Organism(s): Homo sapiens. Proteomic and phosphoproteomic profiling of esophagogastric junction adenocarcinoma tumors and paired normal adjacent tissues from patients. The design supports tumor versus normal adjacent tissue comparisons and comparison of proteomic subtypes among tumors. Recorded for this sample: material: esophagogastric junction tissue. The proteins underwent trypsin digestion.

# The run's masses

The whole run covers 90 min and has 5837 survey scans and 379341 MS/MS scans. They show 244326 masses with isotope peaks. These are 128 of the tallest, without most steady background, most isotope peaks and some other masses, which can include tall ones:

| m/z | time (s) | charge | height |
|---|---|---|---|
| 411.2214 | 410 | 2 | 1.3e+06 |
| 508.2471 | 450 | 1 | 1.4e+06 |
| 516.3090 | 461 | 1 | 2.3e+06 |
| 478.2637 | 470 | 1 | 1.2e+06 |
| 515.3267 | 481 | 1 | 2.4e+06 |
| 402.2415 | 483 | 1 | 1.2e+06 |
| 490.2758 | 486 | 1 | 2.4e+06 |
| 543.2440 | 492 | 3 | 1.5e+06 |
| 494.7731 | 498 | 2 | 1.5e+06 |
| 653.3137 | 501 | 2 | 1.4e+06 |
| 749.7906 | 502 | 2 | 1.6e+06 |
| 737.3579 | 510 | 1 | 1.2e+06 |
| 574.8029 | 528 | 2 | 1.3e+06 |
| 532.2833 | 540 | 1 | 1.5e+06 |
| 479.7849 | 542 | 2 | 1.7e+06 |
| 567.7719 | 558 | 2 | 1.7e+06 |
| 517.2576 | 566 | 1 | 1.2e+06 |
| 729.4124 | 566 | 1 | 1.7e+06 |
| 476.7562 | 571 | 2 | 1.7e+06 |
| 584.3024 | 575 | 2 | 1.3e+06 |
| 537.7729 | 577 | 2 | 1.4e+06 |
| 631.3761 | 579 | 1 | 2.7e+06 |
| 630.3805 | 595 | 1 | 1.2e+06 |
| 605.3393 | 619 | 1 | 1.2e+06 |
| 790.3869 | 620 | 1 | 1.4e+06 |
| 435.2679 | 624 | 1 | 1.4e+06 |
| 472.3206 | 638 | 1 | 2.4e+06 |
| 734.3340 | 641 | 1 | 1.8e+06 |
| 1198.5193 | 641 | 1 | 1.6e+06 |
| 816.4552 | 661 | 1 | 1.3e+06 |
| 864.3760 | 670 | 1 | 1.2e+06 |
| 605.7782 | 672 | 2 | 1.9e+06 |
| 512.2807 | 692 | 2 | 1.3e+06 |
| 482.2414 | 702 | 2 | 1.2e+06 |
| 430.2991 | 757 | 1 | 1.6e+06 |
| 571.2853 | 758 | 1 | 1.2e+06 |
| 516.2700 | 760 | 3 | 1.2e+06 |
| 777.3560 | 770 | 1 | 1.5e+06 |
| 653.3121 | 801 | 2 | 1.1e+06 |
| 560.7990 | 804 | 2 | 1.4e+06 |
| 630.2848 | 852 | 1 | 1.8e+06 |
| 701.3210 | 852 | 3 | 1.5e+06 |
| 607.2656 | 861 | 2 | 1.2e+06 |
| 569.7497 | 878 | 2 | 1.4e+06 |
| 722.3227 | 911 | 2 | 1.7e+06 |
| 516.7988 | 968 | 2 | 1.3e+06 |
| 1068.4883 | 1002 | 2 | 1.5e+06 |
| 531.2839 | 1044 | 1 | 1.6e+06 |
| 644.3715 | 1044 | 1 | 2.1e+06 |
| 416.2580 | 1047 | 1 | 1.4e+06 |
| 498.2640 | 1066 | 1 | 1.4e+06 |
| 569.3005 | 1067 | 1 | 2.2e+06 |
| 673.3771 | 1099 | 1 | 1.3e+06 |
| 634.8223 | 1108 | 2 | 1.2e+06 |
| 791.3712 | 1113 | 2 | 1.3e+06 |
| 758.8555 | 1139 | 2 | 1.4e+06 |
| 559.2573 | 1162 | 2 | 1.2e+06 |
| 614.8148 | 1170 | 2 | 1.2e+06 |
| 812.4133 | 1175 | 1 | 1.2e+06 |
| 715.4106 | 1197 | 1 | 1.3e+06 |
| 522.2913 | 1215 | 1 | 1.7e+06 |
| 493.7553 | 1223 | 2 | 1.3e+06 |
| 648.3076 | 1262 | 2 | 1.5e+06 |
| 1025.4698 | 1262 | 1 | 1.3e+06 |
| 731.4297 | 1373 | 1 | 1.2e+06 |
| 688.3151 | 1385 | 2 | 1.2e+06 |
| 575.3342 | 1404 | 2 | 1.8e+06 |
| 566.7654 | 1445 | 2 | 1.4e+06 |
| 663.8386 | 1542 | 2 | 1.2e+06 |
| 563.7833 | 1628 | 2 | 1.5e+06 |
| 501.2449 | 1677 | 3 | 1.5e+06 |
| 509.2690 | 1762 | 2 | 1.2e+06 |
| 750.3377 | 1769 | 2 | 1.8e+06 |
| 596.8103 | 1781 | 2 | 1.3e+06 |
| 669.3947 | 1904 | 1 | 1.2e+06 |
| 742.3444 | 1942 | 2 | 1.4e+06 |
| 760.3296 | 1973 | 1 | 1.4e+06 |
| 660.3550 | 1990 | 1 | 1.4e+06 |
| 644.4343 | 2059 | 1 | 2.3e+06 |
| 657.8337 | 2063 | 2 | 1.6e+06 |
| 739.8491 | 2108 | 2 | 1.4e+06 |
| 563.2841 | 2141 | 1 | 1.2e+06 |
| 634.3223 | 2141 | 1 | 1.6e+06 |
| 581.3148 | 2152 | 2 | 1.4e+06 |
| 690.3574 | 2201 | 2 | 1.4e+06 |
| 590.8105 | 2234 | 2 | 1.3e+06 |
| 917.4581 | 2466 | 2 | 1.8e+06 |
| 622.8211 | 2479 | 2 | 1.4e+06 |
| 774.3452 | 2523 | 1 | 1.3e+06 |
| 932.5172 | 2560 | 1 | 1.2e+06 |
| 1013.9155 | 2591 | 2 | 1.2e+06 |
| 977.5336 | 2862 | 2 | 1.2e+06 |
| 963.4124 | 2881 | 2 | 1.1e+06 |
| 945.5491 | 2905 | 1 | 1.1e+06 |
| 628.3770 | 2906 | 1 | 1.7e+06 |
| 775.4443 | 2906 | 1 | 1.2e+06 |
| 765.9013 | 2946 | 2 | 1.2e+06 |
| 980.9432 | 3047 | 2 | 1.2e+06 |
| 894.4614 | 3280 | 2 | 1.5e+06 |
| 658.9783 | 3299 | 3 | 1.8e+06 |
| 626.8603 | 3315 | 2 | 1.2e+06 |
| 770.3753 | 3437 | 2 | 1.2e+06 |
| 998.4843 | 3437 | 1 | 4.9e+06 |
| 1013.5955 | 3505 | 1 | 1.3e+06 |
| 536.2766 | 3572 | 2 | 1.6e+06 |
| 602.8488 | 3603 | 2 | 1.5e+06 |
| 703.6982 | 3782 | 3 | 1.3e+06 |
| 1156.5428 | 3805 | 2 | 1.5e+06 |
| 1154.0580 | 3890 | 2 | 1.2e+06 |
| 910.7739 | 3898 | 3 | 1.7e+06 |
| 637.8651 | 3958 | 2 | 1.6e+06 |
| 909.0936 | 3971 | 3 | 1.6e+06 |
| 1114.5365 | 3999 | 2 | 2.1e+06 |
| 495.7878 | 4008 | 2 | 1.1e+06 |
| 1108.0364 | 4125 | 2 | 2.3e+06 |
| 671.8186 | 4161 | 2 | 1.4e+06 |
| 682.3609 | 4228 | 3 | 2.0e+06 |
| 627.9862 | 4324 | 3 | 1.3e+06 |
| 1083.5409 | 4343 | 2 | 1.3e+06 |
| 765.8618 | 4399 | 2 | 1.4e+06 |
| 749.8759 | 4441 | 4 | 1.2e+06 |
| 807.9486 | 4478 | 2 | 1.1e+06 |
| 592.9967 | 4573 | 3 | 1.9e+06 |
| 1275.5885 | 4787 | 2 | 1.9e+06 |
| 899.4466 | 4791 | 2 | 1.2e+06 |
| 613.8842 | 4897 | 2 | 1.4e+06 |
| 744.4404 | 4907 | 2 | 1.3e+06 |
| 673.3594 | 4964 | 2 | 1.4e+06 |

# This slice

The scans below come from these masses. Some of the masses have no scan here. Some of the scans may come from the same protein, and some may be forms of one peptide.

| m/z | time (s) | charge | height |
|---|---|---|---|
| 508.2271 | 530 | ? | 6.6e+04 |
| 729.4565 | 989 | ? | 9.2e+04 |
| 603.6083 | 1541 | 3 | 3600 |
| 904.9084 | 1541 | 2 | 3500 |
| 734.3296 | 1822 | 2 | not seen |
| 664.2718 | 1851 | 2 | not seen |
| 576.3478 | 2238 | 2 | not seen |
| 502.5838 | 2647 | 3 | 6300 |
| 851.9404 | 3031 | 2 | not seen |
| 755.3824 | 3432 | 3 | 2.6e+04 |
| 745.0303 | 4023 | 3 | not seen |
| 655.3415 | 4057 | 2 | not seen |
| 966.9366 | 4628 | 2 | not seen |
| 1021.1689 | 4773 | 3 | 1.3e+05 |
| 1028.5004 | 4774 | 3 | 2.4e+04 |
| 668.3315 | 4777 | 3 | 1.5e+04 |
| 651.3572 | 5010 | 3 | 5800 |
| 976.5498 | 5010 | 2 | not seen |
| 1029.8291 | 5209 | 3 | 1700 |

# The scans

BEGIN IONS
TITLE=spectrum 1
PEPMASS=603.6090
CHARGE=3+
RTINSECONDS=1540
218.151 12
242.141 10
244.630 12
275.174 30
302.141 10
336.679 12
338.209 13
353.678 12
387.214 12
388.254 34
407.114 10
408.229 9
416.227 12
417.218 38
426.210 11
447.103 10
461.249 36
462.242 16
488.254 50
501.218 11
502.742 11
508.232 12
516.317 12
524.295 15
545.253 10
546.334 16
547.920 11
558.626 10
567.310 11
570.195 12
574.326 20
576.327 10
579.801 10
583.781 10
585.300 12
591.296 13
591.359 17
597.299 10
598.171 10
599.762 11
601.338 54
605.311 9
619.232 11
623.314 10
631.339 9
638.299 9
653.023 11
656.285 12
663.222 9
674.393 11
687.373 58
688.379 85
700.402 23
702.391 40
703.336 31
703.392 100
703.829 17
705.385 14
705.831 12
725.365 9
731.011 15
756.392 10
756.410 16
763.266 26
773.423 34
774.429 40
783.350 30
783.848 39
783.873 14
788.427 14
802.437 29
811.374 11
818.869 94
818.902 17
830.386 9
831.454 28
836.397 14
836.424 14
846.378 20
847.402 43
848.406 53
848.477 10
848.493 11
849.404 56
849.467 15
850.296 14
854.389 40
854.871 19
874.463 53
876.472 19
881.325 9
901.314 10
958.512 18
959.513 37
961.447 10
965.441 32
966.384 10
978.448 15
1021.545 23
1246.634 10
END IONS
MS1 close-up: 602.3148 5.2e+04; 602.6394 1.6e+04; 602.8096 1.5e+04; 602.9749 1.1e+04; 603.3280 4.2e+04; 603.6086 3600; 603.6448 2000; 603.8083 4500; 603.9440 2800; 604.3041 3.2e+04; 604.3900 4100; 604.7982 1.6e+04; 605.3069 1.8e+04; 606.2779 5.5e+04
Rank 1: TAAC[Carbamidomethyl]C[Carbamidomethyl]SHFSSVLAQNR
Reliability: near certain, 99%
Source protein: Ribonuclease inhibitor (RNH1, P13489)
Peak labels: y4^2+ 244.63, y3 417.22, y4 488.25, y10^2+ 579.80, y5 601.34, y11^2+ 623.31, y6 700.40, y12^2+ 703.34, y13^2+ 783.35, y13^2+ isotope 783.85, y14^2+ 818.87, y15^2+ 854.39, y8 874.46, y9 1021.55

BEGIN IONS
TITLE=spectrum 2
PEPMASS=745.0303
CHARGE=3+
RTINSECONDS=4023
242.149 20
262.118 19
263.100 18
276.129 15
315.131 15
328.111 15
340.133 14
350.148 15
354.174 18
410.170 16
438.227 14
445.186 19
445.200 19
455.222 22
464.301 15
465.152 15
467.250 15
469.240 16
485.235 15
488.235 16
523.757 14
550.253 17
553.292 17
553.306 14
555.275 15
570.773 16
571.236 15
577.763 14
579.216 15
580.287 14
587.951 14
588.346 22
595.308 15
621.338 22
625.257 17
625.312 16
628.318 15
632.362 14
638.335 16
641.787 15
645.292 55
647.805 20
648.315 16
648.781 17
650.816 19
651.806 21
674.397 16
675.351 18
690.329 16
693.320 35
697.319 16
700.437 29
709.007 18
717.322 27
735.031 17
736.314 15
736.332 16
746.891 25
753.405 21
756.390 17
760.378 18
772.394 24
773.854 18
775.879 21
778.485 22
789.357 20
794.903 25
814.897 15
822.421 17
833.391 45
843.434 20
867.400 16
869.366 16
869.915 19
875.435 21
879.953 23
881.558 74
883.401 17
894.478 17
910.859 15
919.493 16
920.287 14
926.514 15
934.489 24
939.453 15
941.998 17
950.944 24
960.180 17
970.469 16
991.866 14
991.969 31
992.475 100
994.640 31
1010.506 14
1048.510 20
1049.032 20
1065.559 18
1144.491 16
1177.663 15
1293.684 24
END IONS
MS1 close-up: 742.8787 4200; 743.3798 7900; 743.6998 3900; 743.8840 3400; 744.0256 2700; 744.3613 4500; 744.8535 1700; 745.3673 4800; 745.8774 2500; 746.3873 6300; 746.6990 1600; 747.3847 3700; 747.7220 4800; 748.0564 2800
Rank 1: no peptide assigned

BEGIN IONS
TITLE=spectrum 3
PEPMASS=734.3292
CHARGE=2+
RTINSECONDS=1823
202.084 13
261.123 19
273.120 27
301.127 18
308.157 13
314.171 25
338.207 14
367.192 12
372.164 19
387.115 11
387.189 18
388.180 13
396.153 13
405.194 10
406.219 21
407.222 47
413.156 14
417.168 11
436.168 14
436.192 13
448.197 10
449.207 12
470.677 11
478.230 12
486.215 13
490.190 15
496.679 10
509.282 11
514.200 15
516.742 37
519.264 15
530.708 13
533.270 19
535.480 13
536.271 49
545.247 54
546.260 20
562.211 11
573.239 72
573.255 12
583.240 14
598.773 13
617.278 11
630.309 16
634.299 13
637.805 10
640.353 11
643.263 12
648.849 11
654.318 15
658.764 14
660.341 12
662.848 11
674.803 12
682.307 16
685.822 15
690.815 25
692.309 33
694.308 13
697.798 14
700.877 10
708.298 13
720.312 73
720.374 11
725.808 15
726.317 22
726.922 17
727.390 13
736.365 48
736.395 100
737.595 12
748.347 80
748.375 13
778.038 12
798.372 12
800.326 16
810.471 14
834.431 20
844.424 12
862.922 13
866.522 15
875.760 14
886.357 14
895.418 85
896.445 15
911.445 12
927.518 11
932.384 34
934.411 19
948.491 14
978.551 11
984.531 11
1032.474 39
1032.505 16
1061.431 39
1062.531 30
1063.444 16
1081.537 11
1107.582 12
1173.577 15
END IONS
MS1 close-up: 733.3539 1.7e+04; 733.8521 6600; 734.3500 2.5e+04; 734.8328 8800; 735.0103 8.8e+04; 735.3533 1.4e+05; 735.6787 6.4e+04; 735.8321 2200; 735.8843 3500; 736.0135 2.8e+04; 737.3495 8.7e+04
Rank 1: SNAYHFPDEPYK
Reliability: near certain, 99%
Source protein: Ufm1-specific protease 2 (UFSP2, Q9NUQ7)
Peak labels: b2 202.08, b3 273.12, AYH internal 372.16, y3 407.22, YHF internal 448.20, y8^2+ 516.74, y4 536.27, a5 545.25, b5 573.24, y11-17^2+ 682.31, y11^2+ 690.82, a6 692.31, b6 720.31, precursor-17^2+ 725.81, y6 748.35, b7-17 800.33, y7 895.42, b8 932.38, y8 1032.47, b9 1061.43

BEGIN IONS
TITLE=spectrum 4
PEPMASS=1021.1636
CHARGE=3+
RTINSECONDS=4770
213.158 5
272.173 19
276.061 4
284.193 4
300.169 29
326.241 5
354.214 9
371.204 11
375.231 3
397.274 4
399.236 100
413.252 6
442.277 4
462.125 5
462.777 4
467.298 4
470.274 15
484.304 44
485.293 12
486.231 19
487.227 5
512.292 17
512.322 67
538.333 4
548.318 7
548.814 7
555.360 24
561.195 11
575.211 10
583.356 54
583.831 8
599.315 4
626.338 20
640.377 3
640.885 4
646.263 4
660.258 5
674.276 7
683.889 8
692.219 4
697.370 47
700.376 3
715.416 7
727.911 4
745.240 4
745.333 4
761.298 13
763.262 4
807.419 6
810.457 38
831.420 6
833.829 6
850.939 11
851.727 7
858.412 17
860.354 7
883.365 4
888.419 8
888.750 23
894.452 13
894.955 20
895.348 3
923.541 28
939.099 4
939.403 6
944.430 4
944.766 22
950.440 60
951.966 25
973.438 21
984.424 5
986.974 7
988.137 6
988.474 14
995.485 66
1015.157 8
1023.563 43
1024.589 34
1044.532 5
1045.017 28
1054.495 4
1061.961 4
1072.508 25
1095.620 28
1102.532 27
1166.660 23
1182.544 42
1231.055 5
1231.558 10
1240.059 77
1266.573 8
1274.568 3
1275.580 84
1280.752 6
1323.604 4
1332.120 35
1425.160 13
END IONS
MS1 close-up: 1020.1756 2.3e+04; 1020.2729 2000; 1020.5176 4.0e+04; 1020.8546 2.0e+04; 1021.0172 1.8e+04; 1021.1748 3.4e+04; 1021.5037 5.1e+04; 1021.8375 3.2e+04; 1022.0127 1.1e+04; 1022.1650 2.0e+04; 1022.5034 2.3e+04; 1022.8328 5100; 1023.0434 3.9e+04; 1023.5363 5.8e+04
Rank 1: VLWLADC[Carbamidomethyl]DVSDSSC[Carbamidomethyl]SSLAATLLANHSLR
Reliability: near certain, 99%
Source protein: Ribonuclease inhibitor (RNH1, P13489)
Peak labels: b2 213.16, LW-28 internal 272.17, LW internal 300.17, WLA internal 371.20, y3 375.23, b3 399.24, LWL internal 413.25, ADC[Carbamidomethyl]D internal 462.13, WLAD internal 486.23, y4 512.29, b4 512.32, y10^2+ 548.32, a5 555.36, b5 583.36, y11^2+ 583.83, y5 626.34, y12^2+ 640.38, y13^2+ 683.89, y6 697.37, y15^2+ 807.42, y7 810.46, y16^2+ 850.94, b7 858.41, y25^3+ 888.42, y25^3+ isotope 888.75, y17^2+ 894.45, y17^2+ isotope 894.96, y8 923.54, y26^3+ 950.44, y18^2+ 951.97, b8 973.44, y19-17^2+ 986.97, y27^3+ 988.14, y27^3+ isotope 988.47, y19^2+ 995.49, precursor-18^3+ 1015.16, y9 1024.59, y20^2+ 1045.02, b9-18 1054.50, b9 1072.51, y10 1095.62, y21^2+ 1102.53, y11 1166.66, y22^2+ 1182.54, y23-18^2+ 1231.06, y23-17^2+ 1231.56, y23^2+ 1240.06, y24-18^2+ 1266.57, b11 1274.57, y24^2+ 1275.58, y25-17^2+ 1323.60, y25^2+ 1332.12, y26^2+ 1425.16

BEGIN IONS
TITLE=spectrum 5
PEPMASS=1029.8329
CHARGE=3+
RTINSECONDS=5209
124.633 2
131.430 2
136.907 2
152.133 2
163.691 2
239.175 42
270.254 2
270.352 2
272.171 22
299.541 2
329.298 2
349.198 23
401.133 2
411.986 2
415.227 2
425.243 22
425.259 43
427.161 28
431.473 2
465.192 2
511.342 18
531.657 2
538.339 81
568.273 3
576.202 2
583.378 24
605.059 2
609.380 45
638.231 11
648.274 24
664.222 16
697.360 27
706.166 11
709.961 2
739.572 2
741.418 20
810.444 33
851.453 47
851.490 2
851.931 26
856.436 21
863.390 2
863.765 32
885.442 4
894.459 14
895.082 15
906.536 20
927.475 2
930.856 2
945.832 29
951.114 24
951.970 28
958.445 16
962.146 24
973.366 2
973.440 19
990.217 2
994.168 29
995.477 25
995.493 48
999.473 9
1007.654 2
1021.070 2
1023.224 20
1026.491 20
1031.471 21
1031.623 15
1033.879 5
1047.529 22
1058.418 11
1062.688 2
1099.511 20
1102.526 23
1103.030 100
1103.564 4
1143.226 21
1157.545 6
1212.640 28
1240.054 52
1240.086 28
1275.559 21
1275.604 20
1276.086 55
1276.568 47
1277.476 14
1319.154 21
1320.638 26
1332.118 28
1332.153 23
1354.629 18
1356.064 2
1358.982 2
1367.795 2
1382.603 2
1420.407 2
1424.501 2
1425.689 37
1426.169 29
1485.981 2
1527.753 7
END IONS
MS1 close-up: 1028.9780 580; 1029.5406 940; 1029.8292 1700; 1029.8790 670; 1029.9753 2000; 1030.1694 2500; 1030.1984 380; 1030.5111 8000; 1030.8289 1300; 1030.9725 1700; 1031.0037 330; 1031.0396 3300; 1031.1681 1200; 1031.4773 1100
Rank 1: [Delta:H(2)C(2)]-VLWLADC[Carbamidomethyl]DVSDSSC[Carbamidomethyl]SSLAATLLANHSLR
Reliability: toss-up, 40%
Source protein: Ribonuclease inhibitor (RNH1, P13489), if the peptide is right
Peak labels: b2 239.18, b3 425.26, b4 538.34, b5 609.38, y6 697.36, y7 810.44, y17-18^2+ 885.44, y17^2+ 894.46, y18^2+ 951.97, y19^2+ 995.49, b8 999.47, y21^2+ 1102.53, y23^2+ 1240.05, y24^2+ 1275.56, y25^2+ 1332.12

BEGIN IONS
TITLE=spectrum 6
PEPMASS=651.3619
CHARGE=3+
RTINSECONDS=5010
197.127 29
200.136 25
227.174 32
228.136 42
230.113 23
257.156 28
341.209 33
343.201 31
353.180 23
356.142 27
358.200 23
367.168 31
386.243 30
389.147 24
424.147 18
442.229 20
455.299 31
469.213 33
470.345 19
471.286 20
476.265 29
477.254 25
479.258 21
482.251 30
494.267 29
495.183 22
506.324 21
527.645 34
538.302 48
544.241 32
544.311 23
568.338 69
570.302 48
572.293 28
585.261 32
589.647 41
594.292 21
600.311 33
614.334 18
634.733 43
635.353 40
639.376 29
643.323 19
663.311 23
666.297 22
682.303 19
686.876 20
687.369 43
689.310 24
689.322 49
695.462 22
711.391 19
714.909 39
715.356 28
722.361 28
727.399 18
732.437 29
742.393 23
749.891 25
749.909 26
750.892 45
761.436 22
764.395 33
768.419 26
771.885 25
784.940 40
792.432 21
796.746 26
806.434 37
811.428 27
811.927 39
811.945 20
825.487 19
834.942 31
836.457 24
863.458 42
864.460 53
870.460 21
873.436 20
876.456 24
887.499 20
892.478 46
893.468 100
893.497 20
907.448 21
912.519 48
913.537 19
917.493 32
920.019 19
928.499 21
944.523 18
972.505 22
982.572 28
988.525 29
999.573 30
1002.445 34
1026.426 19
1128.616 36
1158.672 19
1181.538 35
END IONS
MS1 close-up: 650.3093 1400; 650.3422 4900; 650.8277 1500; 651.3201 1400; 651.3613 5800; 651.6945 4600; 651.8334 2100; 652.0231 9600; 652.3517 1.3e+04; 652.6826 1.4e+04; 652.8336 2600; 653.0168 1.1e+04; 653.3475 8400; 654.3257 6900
Rank 1: IINIQEIESSMHALLLK
Reliability: very likely, 90%
Source protein: Intron Large complex component GCFC2 (GCFC2, P16383)
Peak labels: b2 227.17, b6 711.39, y13^2+ 749.91, y14^2+ 806.43, y7 825.49, y15^2+ 863.46, y8 912.52, y16^2+ 920.02, y9 999.57, y10 1128.62

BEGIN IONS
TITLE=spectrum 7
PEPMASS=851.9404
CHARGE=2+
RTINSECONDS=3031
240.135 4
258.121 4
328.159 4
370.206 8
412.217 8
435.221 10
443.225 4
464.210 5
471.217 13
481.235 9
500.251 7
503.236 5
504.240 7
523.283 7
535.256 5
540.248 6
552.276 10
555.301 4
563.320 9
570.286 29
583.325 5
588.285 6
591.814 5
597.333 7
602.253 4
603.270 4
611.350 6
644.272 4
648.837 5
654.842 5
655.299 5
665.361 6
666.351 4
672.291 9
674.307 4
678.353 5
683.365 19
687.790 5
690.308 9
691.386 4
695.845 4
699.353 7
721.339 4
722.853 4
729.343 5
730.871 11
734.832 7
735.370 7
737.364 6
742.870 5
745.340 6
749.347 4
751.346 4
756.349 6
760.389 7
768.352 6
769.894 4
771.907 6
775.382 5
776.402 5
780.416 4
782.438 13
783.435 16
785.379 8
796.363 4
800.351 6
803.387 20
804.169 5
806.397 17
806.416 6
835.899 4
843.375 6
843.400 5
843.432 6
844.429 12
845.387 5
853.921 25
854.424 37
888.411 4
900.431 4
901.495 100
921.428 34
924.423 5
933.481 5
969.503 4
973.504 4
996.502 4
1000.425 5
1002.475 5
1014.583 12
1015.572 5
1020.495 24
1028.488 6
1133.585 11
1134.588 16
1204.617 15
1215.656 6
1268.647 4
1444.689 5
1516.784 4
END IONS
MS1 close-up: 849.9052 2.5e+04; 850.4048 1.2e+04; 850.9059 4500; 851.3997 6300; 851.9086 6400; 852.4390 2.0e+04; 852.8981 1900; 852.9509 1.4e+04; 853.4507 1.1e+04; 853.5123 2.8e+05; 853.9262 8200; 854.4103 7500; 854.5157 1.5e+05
Rank 1: EIQQALVDAGDKPATF
Reliability: near certain, 99%
Source protein: Ufm1-specific protease 2 (UFSP2, Q9NUQ7)
Peak labels: QQA internal 328.16, IQQ internal 370.21, DKPA internal 412.22, y4 435.22, b4-18 481.24, b5-18 552.28, y5 563.32, b5 570.29, b6-18 665.36, b6-17 666.35, y6 678.35, b6 683.37, y14^2+ 730.87, y7 735.37, b15-18^2+ 760.39, b7 782.44, y8 806.40, precursor-17^2+ 843.43, y9 921.43, y10-18 1002.48, y10 1020.50, y11 1133.59, y12 1204.62, b12 1268.65

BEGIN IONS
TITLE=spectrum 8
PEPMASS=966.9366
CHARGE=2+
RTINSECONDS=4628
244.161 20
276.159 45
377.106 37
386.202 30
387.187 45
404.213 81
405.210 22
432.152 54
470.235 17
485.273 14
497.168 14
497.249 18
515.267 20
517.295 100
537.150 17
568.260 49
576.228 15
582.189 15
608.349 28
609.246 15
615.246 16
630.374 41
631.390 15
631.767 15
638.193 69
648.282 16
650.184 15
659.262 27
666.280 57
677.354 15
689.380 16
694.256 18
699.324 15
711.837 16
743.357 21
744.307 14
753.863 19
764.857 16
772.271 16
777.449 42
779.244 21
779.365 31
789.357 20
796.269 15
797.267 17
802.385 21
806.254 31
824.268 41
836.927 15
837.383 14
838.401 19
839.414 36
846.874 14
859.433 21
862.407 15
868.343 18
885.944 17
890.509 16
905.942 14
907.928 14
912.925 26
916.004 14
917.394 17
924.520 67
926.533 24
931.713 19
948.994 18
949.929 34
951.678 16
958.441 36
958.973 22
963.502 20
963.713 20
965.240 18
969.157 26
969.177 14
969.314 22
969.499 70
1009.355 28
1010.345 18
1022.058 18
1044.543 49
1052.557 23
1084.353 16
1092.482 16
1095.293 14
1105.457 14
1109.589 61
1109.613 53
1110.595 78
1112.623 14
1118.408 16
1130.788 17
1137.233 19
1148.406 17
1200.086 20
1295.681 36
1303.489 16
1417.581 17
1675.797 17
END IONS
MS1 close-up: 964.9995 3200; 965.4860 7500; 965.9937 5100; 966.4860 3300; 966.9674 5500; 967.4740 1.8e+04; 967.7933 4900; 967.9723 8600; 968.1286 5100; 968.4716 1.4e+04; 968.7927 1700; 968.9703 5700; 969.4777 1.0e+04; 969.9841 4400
Rank 1: TC[Carbamidomethyl]C[Carbamidomethyl]TDWGQFFLIQEK
Reliability: near certain, 99%
Source protein: Glucose-6-phosphate exchanger SLC37A4 (SLC37A4, O43826)
Peak labels: y2 276.16, y3-18 386.20, y3-17 387.19, y3 404.21, y4 517.30, y5 630.37, b5 638.19, y6 777.45, a6 796.27, b6-18 806.25, b6 824.27, y7 924.52, b8 1009.36, y8 1052.56, y9 1109.59, y9 isotope 1110.60, y10 1295.68, b10 1303.49

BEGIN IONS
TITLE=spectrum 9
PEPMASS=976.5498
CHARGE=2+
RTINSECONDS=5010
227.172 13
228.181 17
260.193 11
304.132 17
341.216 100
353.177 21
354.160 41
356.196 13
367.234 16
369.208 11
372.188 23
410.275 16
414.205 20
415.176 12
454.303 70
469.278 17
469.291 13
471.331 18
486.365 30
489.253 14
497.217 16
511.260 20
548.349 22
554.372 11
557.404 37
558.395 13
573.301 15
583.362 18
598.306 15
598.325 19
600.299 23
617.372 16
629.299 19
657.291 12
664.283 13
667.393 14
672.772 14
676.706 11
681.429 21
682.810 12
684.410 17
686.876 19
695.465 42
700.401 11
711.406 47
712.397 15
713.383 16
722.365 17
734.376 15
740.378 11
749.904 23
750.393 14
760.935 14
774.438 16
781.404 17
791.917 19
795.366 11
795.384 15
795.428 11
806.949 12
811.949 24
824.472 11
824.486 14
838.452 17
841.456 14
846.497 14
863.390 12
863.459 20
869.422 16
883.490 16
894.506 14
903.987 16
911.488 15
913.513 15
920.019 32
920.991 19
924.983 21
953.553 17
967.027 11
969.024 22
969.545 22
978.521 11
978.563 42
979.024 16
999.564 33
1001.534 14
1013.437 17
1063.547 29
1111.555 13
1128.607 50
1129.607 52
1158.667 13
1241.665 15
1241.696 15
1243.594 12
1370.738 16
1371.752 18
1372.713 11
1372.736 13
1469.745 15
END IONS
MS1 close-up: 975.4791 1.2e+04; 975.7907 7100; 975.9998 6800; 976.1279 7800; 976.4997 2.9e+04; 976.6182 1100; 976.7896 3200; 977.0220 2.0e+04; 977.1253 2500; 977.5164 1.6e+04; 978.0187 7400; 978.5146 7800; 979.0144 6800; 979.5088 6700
Same neutral mass as scan 6, in a different charge state and at about the same time. Shared peaks include that scan's b2, b6, y9, y10, y13^2+, y15^2+ and y16^2+.
Rank 1: IINIQEIESSMHALLLK
Reliability: near certain, 99%
Source protein: Intron Large complex component GCFC2 (GCFC2, P16383)
Peak labels: b2 227.17, y2 260.19, b3 341.22, NIQ internal 356.20, b4 454.30, INIQ internal 469.28, y4 486.37, y5 557.40, b6 711.41, y13^2+ 749.90, b14-18^2+ 781.40, b7 824.49, b15-17^2+ 838.45, y15^2+ 863.46, y8-18 894.51, y16-17^2+ 911.49, y16^2+ 920.02, y9 999.56, y10 1128.61, y10 isotope 1129.61, y11 1241.70, y12 1370.74, y12 isotope 1371.75

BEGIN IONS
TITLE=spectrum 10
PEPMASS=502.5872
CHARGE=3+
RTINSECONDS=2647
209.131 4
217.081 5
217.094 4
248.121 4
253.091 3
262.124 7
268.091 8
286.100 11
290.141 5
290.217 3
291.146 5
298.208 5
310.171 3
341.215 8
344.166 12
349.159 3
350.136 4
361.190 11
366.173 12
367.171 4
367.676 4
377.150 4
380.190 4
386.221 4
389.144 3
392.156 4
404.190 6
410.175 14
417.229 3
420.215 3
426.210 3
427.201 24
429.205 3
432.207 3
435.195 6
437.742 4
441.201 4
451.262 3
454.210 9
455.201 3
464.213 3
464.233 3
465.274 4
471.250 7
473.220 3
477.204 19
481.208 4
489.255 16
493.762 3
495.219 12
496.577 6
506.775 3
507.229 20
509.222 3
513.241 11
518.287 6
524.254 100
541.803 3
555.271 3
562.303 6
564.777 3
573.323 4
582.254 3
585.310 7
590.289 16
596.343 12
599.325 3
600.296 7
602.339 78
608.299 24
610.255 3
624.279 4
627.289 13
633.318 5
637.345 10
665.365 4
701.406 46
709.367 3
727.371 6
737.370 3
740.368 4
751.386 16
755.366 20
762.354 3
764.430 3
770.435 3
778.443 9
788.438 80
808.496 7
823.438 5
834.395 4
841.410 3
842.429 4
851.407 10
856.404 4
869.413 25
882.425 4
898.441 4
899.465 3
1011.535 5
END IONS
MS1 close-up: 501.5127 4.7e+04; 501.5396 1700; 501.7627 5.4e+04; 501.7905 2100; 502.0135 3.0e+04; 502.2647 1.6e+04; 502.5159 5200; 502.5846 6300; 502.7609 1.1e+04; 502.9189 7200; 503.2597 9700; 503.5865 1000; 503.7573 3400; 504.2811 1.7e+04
Rank 1: ELHDLFNLPHDR
Reliability: near certain, 99%
Source protein: Ufm1-specific protease 2 (UFSP2, Q9NUQ7)
Peak labels: y2 290.14, y5-18^2+ 310.17, LHD internal 366.17, y6-17^2+ 367.68, b3 380.19, y3-17 410.18, b7-18^2+ 426.21, y3 427.20, b4-18 477.20, b4 495.22, precursor-18^3+ 496.58, y4-17 507.23, HDLF internal 513.24, y4 524.25, y9-17^2+ 555.27, b5-18 590.29, b10-17^2+ 600.30, b5 608.30, y5 637.35, a6 727.37, b6-18 737.37, y6 751.39, b6 755.37, a7 841.41, b7-18 851.41, b7 869.41, y7 898.44, y8 1011.54

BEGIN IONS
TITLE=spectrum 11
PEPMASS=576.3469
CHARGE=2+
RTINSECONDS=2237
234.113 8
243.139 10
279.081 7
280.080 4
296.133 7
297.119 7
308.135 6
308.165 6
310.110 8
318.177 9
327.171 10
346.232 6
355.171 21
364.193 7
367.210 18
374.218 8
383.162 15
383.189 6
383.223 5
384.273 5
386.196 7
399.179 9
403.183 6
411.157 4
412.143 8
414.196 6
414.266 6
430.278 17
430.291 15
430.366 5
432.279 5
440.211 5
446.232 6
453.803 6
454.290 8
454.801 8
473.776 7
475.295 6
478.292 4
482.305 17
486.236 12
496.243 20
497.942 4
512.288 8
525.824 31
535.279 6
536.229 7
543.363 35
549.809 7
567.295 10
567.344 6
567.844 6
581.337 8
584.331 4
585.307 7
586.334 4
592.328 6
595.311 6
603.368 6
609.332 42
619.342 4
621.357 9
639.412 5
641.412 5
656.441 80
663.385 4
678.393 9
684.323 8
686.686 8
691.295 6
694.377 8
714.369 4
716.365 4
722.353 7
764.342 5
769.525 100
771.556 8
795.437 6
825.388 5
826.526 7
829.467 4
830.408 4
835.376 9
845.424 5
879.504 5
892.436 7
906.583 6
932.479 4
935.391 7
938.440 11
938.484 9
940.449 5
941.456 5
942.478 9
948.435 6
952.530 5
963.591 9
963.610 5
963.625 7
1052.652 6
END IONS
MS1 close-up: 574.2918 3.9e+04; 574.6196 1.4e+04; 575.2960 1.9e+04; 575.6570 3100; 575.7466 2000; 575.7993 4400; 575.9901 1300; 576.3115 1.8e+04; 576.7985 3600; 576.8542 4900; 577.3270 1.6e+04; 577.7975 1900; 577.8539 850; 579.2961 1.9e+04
Rank 1: TSGHLLLGVVR
Reliability: near certain, 99%
Source protein: Double-strand-break repair protein rad21 homolog (RAD21, O60216) (or a close relative)
Peak labels: a4 355.17, b4 383.16, y4 430.28, y8^2+ 453.80, y9^2+ 482.31, b5 496.24, y10^2+ 525.82, y5 543.36, precursor-18^2+ 567.34, precursor-17^2+ 567.84, a6 581.34, b6 609.33, y6-17 639.41, y6 656.44, y7 769.53, y8 906.58, y9 963.61

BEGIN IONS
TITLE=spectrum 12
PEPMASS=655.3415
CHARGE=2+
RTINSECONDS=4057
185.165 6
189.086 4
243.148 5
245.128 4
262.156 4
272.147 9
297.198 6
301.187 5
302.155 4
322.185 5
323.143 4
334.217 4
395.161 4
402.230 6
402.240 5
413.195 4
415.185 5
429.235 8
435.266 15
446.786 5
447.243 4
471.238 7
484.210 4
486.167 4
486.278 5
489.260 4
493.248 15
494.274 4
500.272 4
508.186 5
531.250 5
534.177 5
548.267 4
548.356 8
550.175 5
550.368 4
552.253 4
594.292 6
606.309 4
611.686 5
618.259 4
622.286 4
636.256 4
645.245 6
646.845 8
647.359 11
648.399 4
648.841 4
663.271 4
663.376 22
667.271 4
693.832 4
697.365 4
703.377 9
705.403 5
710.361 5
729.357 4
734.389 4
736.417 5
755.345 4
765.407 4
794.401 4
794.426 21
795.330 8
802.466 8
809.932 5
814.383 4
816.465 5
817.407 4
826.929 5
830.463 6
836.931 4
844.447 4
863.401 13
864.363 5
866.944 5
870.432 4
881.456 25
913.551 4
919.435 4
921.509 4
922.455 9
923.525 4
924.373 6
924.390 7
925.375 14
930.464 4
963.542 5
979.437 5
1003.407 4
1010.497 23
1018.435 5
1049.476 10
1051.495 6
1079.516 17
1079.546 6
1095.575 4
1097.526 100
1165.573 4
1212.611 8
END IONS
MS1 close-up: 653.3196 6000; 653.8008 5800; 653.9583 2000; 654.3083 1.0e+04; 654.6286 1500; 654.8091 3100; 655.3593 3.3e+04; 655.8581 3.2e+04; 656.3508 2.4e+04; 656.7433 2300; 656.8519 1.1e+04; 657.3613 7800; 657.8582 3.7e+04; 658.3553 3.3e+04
Rank 1: VISESMDILFR
Reliability: near certain, 99%
Source protein: Ufm1-specific protease 2 (UFSP2, Q9NUQ7)
Peak labels: a2 185.17, y2 322.19, b4 429.24, y3 435.27, y4 548.36, y5 663.38, y6 794.43, y7 881.46, y8 1010.50, y9-18 1079.52, y9 1097.53

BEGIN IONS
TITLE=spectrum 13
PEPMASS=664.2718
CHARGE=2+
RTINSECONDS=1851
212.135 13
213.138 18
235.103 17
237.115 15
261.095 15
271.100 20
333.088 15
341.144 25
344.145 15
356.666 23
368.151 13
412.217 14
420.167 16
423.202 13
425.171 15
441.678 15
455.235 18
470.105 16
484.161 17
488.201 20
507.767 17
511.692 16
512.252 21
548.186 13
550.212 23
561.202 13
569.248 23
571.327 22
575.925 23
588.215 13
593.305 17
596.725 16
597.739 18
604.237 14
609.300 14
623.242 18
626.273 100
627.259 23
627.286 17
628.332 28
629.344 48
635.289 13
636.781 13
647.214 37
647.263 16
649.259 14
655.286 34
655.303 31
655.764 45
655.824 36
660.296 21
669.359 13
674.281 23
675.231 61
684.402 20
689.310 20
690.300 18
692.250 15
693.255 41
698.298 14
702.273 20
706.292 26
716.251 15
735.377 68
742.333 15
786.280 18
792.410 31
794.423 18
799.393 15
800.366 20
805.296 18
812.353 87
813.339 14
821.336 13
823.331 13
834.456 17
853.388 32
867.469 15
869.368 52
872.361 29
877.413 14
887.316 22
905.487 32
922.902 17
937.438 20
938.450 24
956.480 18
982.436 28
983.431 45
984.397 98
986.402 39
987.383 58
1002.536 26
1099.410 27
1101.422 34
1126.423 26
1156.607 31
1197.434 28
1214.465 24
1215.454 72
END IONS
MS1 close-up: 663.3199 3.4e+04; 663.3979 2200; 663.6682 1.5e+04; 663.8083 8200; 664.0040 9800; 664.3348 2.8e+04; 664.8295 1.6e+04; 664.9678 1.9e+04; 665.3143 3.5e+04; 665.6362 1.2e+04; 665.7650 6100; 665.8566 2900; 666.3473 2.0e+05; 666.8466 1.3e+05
Rank 1: IDDN[Deamidated]GWGC[Carbamidomethyl]AYR
Reliability: near certain, 99%
Source protein: Ufm1-specific protease 2 (UFSP2, Q9NUQ7)
Peak labels: b3 344.15, y9^2+ 550.21, y4 569.25, y5 626.27, precursor-17^2+ 655.76, a6 674.28, b6 702.27, y6 812.35, y7 869.37, y8 984.40, y9 1099.41, y10-17 1197.43, y10 1214.47

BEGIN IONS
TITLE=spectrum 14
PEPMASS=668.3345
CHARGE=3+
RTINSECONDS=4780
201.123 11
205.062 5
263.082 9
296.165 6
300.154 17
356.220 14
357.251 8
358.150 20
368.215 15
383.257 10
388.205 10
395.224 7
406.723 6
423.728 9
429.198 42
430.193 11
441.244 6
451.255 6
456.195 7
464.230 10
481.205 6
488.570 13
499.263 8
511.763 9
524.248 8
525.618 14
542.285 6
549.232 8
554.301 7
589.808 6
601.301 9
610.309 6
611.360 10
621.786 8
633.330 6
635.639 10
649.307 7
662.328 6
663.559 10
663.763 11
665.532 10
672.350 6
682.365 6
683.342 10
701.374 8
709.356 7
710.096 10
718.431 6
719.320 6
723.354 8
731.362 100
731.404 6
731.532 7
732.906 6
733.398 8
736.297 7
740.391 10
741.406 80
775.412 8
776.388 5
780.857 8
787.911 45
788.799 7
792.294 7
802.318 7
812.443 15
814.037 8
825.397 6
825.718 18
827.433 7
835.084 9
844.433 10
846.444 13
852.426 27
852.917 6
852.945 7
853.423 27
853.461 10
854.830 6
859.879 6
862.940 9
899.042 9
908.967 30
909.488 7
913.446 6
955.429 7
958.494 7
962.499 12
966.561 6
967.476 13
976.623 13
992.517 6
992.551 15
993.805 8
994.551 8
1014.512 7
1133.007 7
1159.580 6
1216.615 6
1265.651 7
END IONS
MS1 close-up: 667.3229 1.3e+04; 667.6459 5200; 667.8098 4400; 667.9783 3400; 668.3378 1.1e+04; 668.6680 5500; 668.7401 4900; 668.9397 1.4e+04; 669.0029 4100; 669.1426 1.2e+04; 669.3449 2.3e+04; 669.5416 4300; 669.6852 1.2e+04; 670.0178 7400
Rank 1: ADLELPWRPLYDMVER
Reliability: very likely, 90%
Source protein: Proteasome activator complex subunit 4 (PSME4, Q14997)
Peak labels: b3 300.15, LEL internal 356.22, b4 429.20, b5 542.29, y9^2+ 589.81, y5 649.31, precursor-18^3+ 662.33, y11^2+ 731.36, y12^2+ 787.91, y13^2+ 852.43, y14^2+ 908.97

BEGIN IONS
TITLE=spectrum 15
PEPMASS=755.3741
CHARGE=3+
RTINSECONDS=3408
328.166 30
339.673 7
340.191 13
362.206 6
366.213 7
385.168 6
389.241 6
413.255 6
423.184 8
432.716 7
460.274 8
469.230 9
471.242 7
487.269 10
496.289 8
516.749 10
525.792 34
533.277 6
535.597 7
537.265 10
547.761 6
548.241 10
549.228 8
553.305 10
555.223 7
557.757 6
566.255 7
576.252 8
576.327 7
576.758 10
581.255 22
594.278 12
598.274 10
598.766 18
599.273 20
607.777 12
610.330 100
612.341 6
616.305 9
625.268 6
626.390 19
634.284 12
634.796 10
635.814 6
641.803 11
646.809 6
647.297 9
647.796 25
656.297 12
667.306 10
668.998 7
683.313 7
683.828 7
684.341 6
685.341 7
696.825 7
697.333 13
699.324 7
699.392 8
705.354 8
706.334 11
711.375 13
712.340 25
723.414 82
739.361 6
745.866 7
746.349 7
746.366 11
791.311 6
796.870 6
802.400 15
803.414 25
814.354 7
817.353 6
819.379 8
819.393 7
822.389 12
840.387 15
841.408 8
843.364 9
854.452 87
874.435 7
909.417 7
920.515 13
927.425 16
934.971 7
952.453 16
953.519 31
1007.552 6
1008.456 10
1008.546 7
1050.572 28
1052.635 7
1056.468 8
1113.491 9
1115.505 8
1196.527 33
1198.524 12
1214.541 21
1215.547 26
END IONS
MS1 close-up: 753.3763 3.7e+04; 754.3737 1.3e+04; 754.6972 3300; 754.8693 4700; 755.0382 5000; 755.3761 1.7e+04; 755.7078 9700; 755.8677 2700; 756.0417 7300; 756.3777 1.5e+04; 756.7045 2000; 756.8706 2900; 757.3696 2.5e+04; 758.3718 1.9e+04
Rank 1: ELANHFQSEGTPVMIGGGVLAH
Reliability: near certain, 99%
Source protein: Ufm1-specific protease 2 (UFSP2, Q9NUQ7)
Peak labels: PVM internal 328.17, y8^2+ 362.21, EGTP internal 385.17, y5 496.29, y11^2+ 525.79, b5-17 548.24, y6 553.31, b11-18^2+ 598.77, b11-17^2+ 599.27, b11^2+ 607.78, y7 610.33, b12-18^2+ 647.30, b12-17^2+ 647.80, b12^2+ 656.30, a6 684.34, b13-18^2+ 696.83, b13-17^2+ 697.33, b6 712.34, y8 723.41, b15-17^2+ 819.38, b7-18 822.39, b7 840.39, y17-18^2+ 841.41, y9 854.45, b8-18 909.42, b8 927.43, y10 953.52, y11 1050.57, b9 1056.47, b10 1113.49, b11-18 1196.53, b11 1214.54, b11 isotope 1215.55

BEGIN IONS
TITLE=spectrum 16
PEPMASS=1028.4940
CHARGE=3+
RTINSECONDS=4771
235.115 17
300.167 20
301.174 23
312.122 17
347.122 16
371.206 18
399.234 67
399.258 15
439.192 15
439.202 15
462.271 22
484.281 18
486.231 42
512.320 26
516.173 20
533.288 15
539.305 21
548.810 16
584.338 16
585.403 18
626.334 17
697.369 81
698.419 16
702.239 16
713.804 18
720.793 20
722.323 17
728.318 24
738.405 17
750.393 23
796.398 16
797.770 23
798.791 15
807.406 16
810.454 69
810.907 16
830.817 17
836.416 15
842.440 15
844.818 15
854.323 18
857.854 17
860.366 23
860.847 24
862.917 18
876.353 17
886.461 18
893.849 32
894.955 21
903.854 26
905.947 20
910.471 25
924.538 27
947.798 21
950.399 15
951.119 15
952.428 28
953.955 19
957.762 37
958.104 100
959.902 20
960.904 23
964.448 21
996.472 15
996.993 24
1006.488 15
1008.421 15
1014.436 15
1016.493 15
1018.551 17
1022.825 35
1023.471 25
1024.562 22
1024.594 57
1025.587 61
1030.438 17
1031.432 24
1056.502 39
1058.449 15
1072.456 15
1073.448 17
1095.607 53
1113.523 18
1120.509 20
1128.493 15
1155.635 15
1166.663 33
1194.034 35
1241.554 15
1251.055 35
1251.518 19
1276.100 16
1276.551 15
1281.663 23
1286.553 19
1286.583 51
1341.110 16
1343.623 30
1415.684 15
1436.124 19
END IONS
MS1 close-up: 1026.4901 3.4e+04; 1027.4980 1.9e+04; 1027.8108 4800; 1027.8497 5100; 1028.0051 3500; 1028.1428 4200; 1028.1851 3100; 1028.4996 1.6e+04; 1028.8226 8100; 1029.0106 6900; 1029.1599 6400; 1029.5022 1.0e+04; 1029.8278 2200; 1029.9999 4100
Rank 1: VLWLADC[Carbamidomethyl]DVSDSSC[Carbamidomethyl]SSLAATLLANHSLR plus a sodium ion in place of a proton (+21.982 Da), site not determined
Reliability: toss-up, 40%
Source protein: Ribonuclease inhibitor (RNH1, P13489), if the peptide is right
Peak labels: WLA internal 371.21, b3 399.23, ATLL internal 399.26, y8^2+ 462.27, WLAD internal 486.23, b4 512.32, y10-18^2+ 539.31, y5 626.33, y6 697.37, y7 810.45, y16-17^2+ 842.44, y18-18^2+ 953.96, y26^3+ 957.76, y26^3+ isotope 958.10, y19^2+ 1006.49, precursor-17^3+ 1022.83, y9 1024.59, y10 1095.61, y21^2+ 1113.52, y11 1166.66, y23^2+ 1251.06, y24^2+ 1286.58

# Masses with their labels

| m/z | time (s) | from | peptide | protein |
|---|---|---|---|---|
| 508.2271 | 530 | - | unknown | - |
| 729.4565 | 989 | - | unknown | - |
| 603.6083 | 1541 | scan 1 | TAAC[Carbamidomethyl]C[Carbamidomethyl]SHFSSVLAQNR | RNH1 |
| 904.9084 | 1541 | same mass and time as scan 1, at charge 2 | TAAC[Carbamidomethyl]C[Carbamidomethyl]SHFSSVLAQNR | RNH1 |
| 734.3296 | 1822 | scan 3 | SNAYHFPDEPYK | UFSP2 |
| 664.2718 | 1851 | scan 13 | IDDN[Deamidated]GWGC[Carbamidomethyl]AYR | UFSP2 |
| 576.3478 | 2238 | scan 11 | TSGHLLLGVVR | RAD21 (or a close relative) |
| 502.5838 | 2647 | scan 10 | ELHDLFNLPHDR | UFSP2 |
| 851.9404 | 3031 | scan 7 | EIQQALVDAGDKPATF | UFSP2 |
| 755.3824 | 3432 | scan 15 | ELANHFQSEGTPVMIGGGVLAH | UFSP2 |
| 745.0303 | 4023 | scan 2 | unknown | - |
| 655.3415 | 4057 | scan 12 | VISESMDILFR | UFSP2 |
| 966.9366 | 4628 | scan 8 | TC[Carbamidomethyl]C[Carbamidomethyl]TDWGQFFLIQEK | SLC37A4 |
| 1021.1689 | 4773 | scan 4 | VLWLADC[Carbamidomethyl]DVSDSSC[Carbamidomethyl]SSLAATLLANHSLR | RNH1 |
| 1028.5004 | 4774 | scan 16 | VLWLADC[Carbamidomethyl]DVSDSSC[Carbamidomethyl]SSLAATLLANHSLR + a sodium ion in place of a proton (+21.982 Da) (site open) (only a guess) | RNH1, if the peptide is right |
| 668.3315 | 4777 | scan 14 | ADLELPWRPLYDMVER | PSME4 |
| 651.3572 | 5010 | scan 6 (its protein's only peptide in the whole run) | IINIQEIESSMHALLLK | GCFC2 (rests on one peptide) |
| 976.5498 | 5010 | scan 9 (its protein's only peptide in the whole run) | IINIQEIESSMHALLLK | GCFC2 (rests on one peptide) |
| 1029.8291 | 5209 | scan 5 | [Delta:H(2)C(2)]-VLWLADC[Carbamidomethyl]DVSDSSC[Carbamidomethyl]SSLAATLLANHSLR (only a guess) | RNH1, if the peptide is right |

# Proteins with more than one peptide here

- Scans 1 and 4: 2 peptides of Ribonuclease inhibitor (RNH1, P13489). These scans cover residues 326-341 and 374-401 of its 461 residues. Scans 5 and 16 may belong here too.
- Scans 3, 7, 10, 12, 13 and 15: 6 peptides of Ufm1-specific protease 2 (UFSP2, Q9NUQ7). These scans cover residues 2-12, 229-240, 246-257, 295-305, 329-344 and 385-406 of its 469 residues.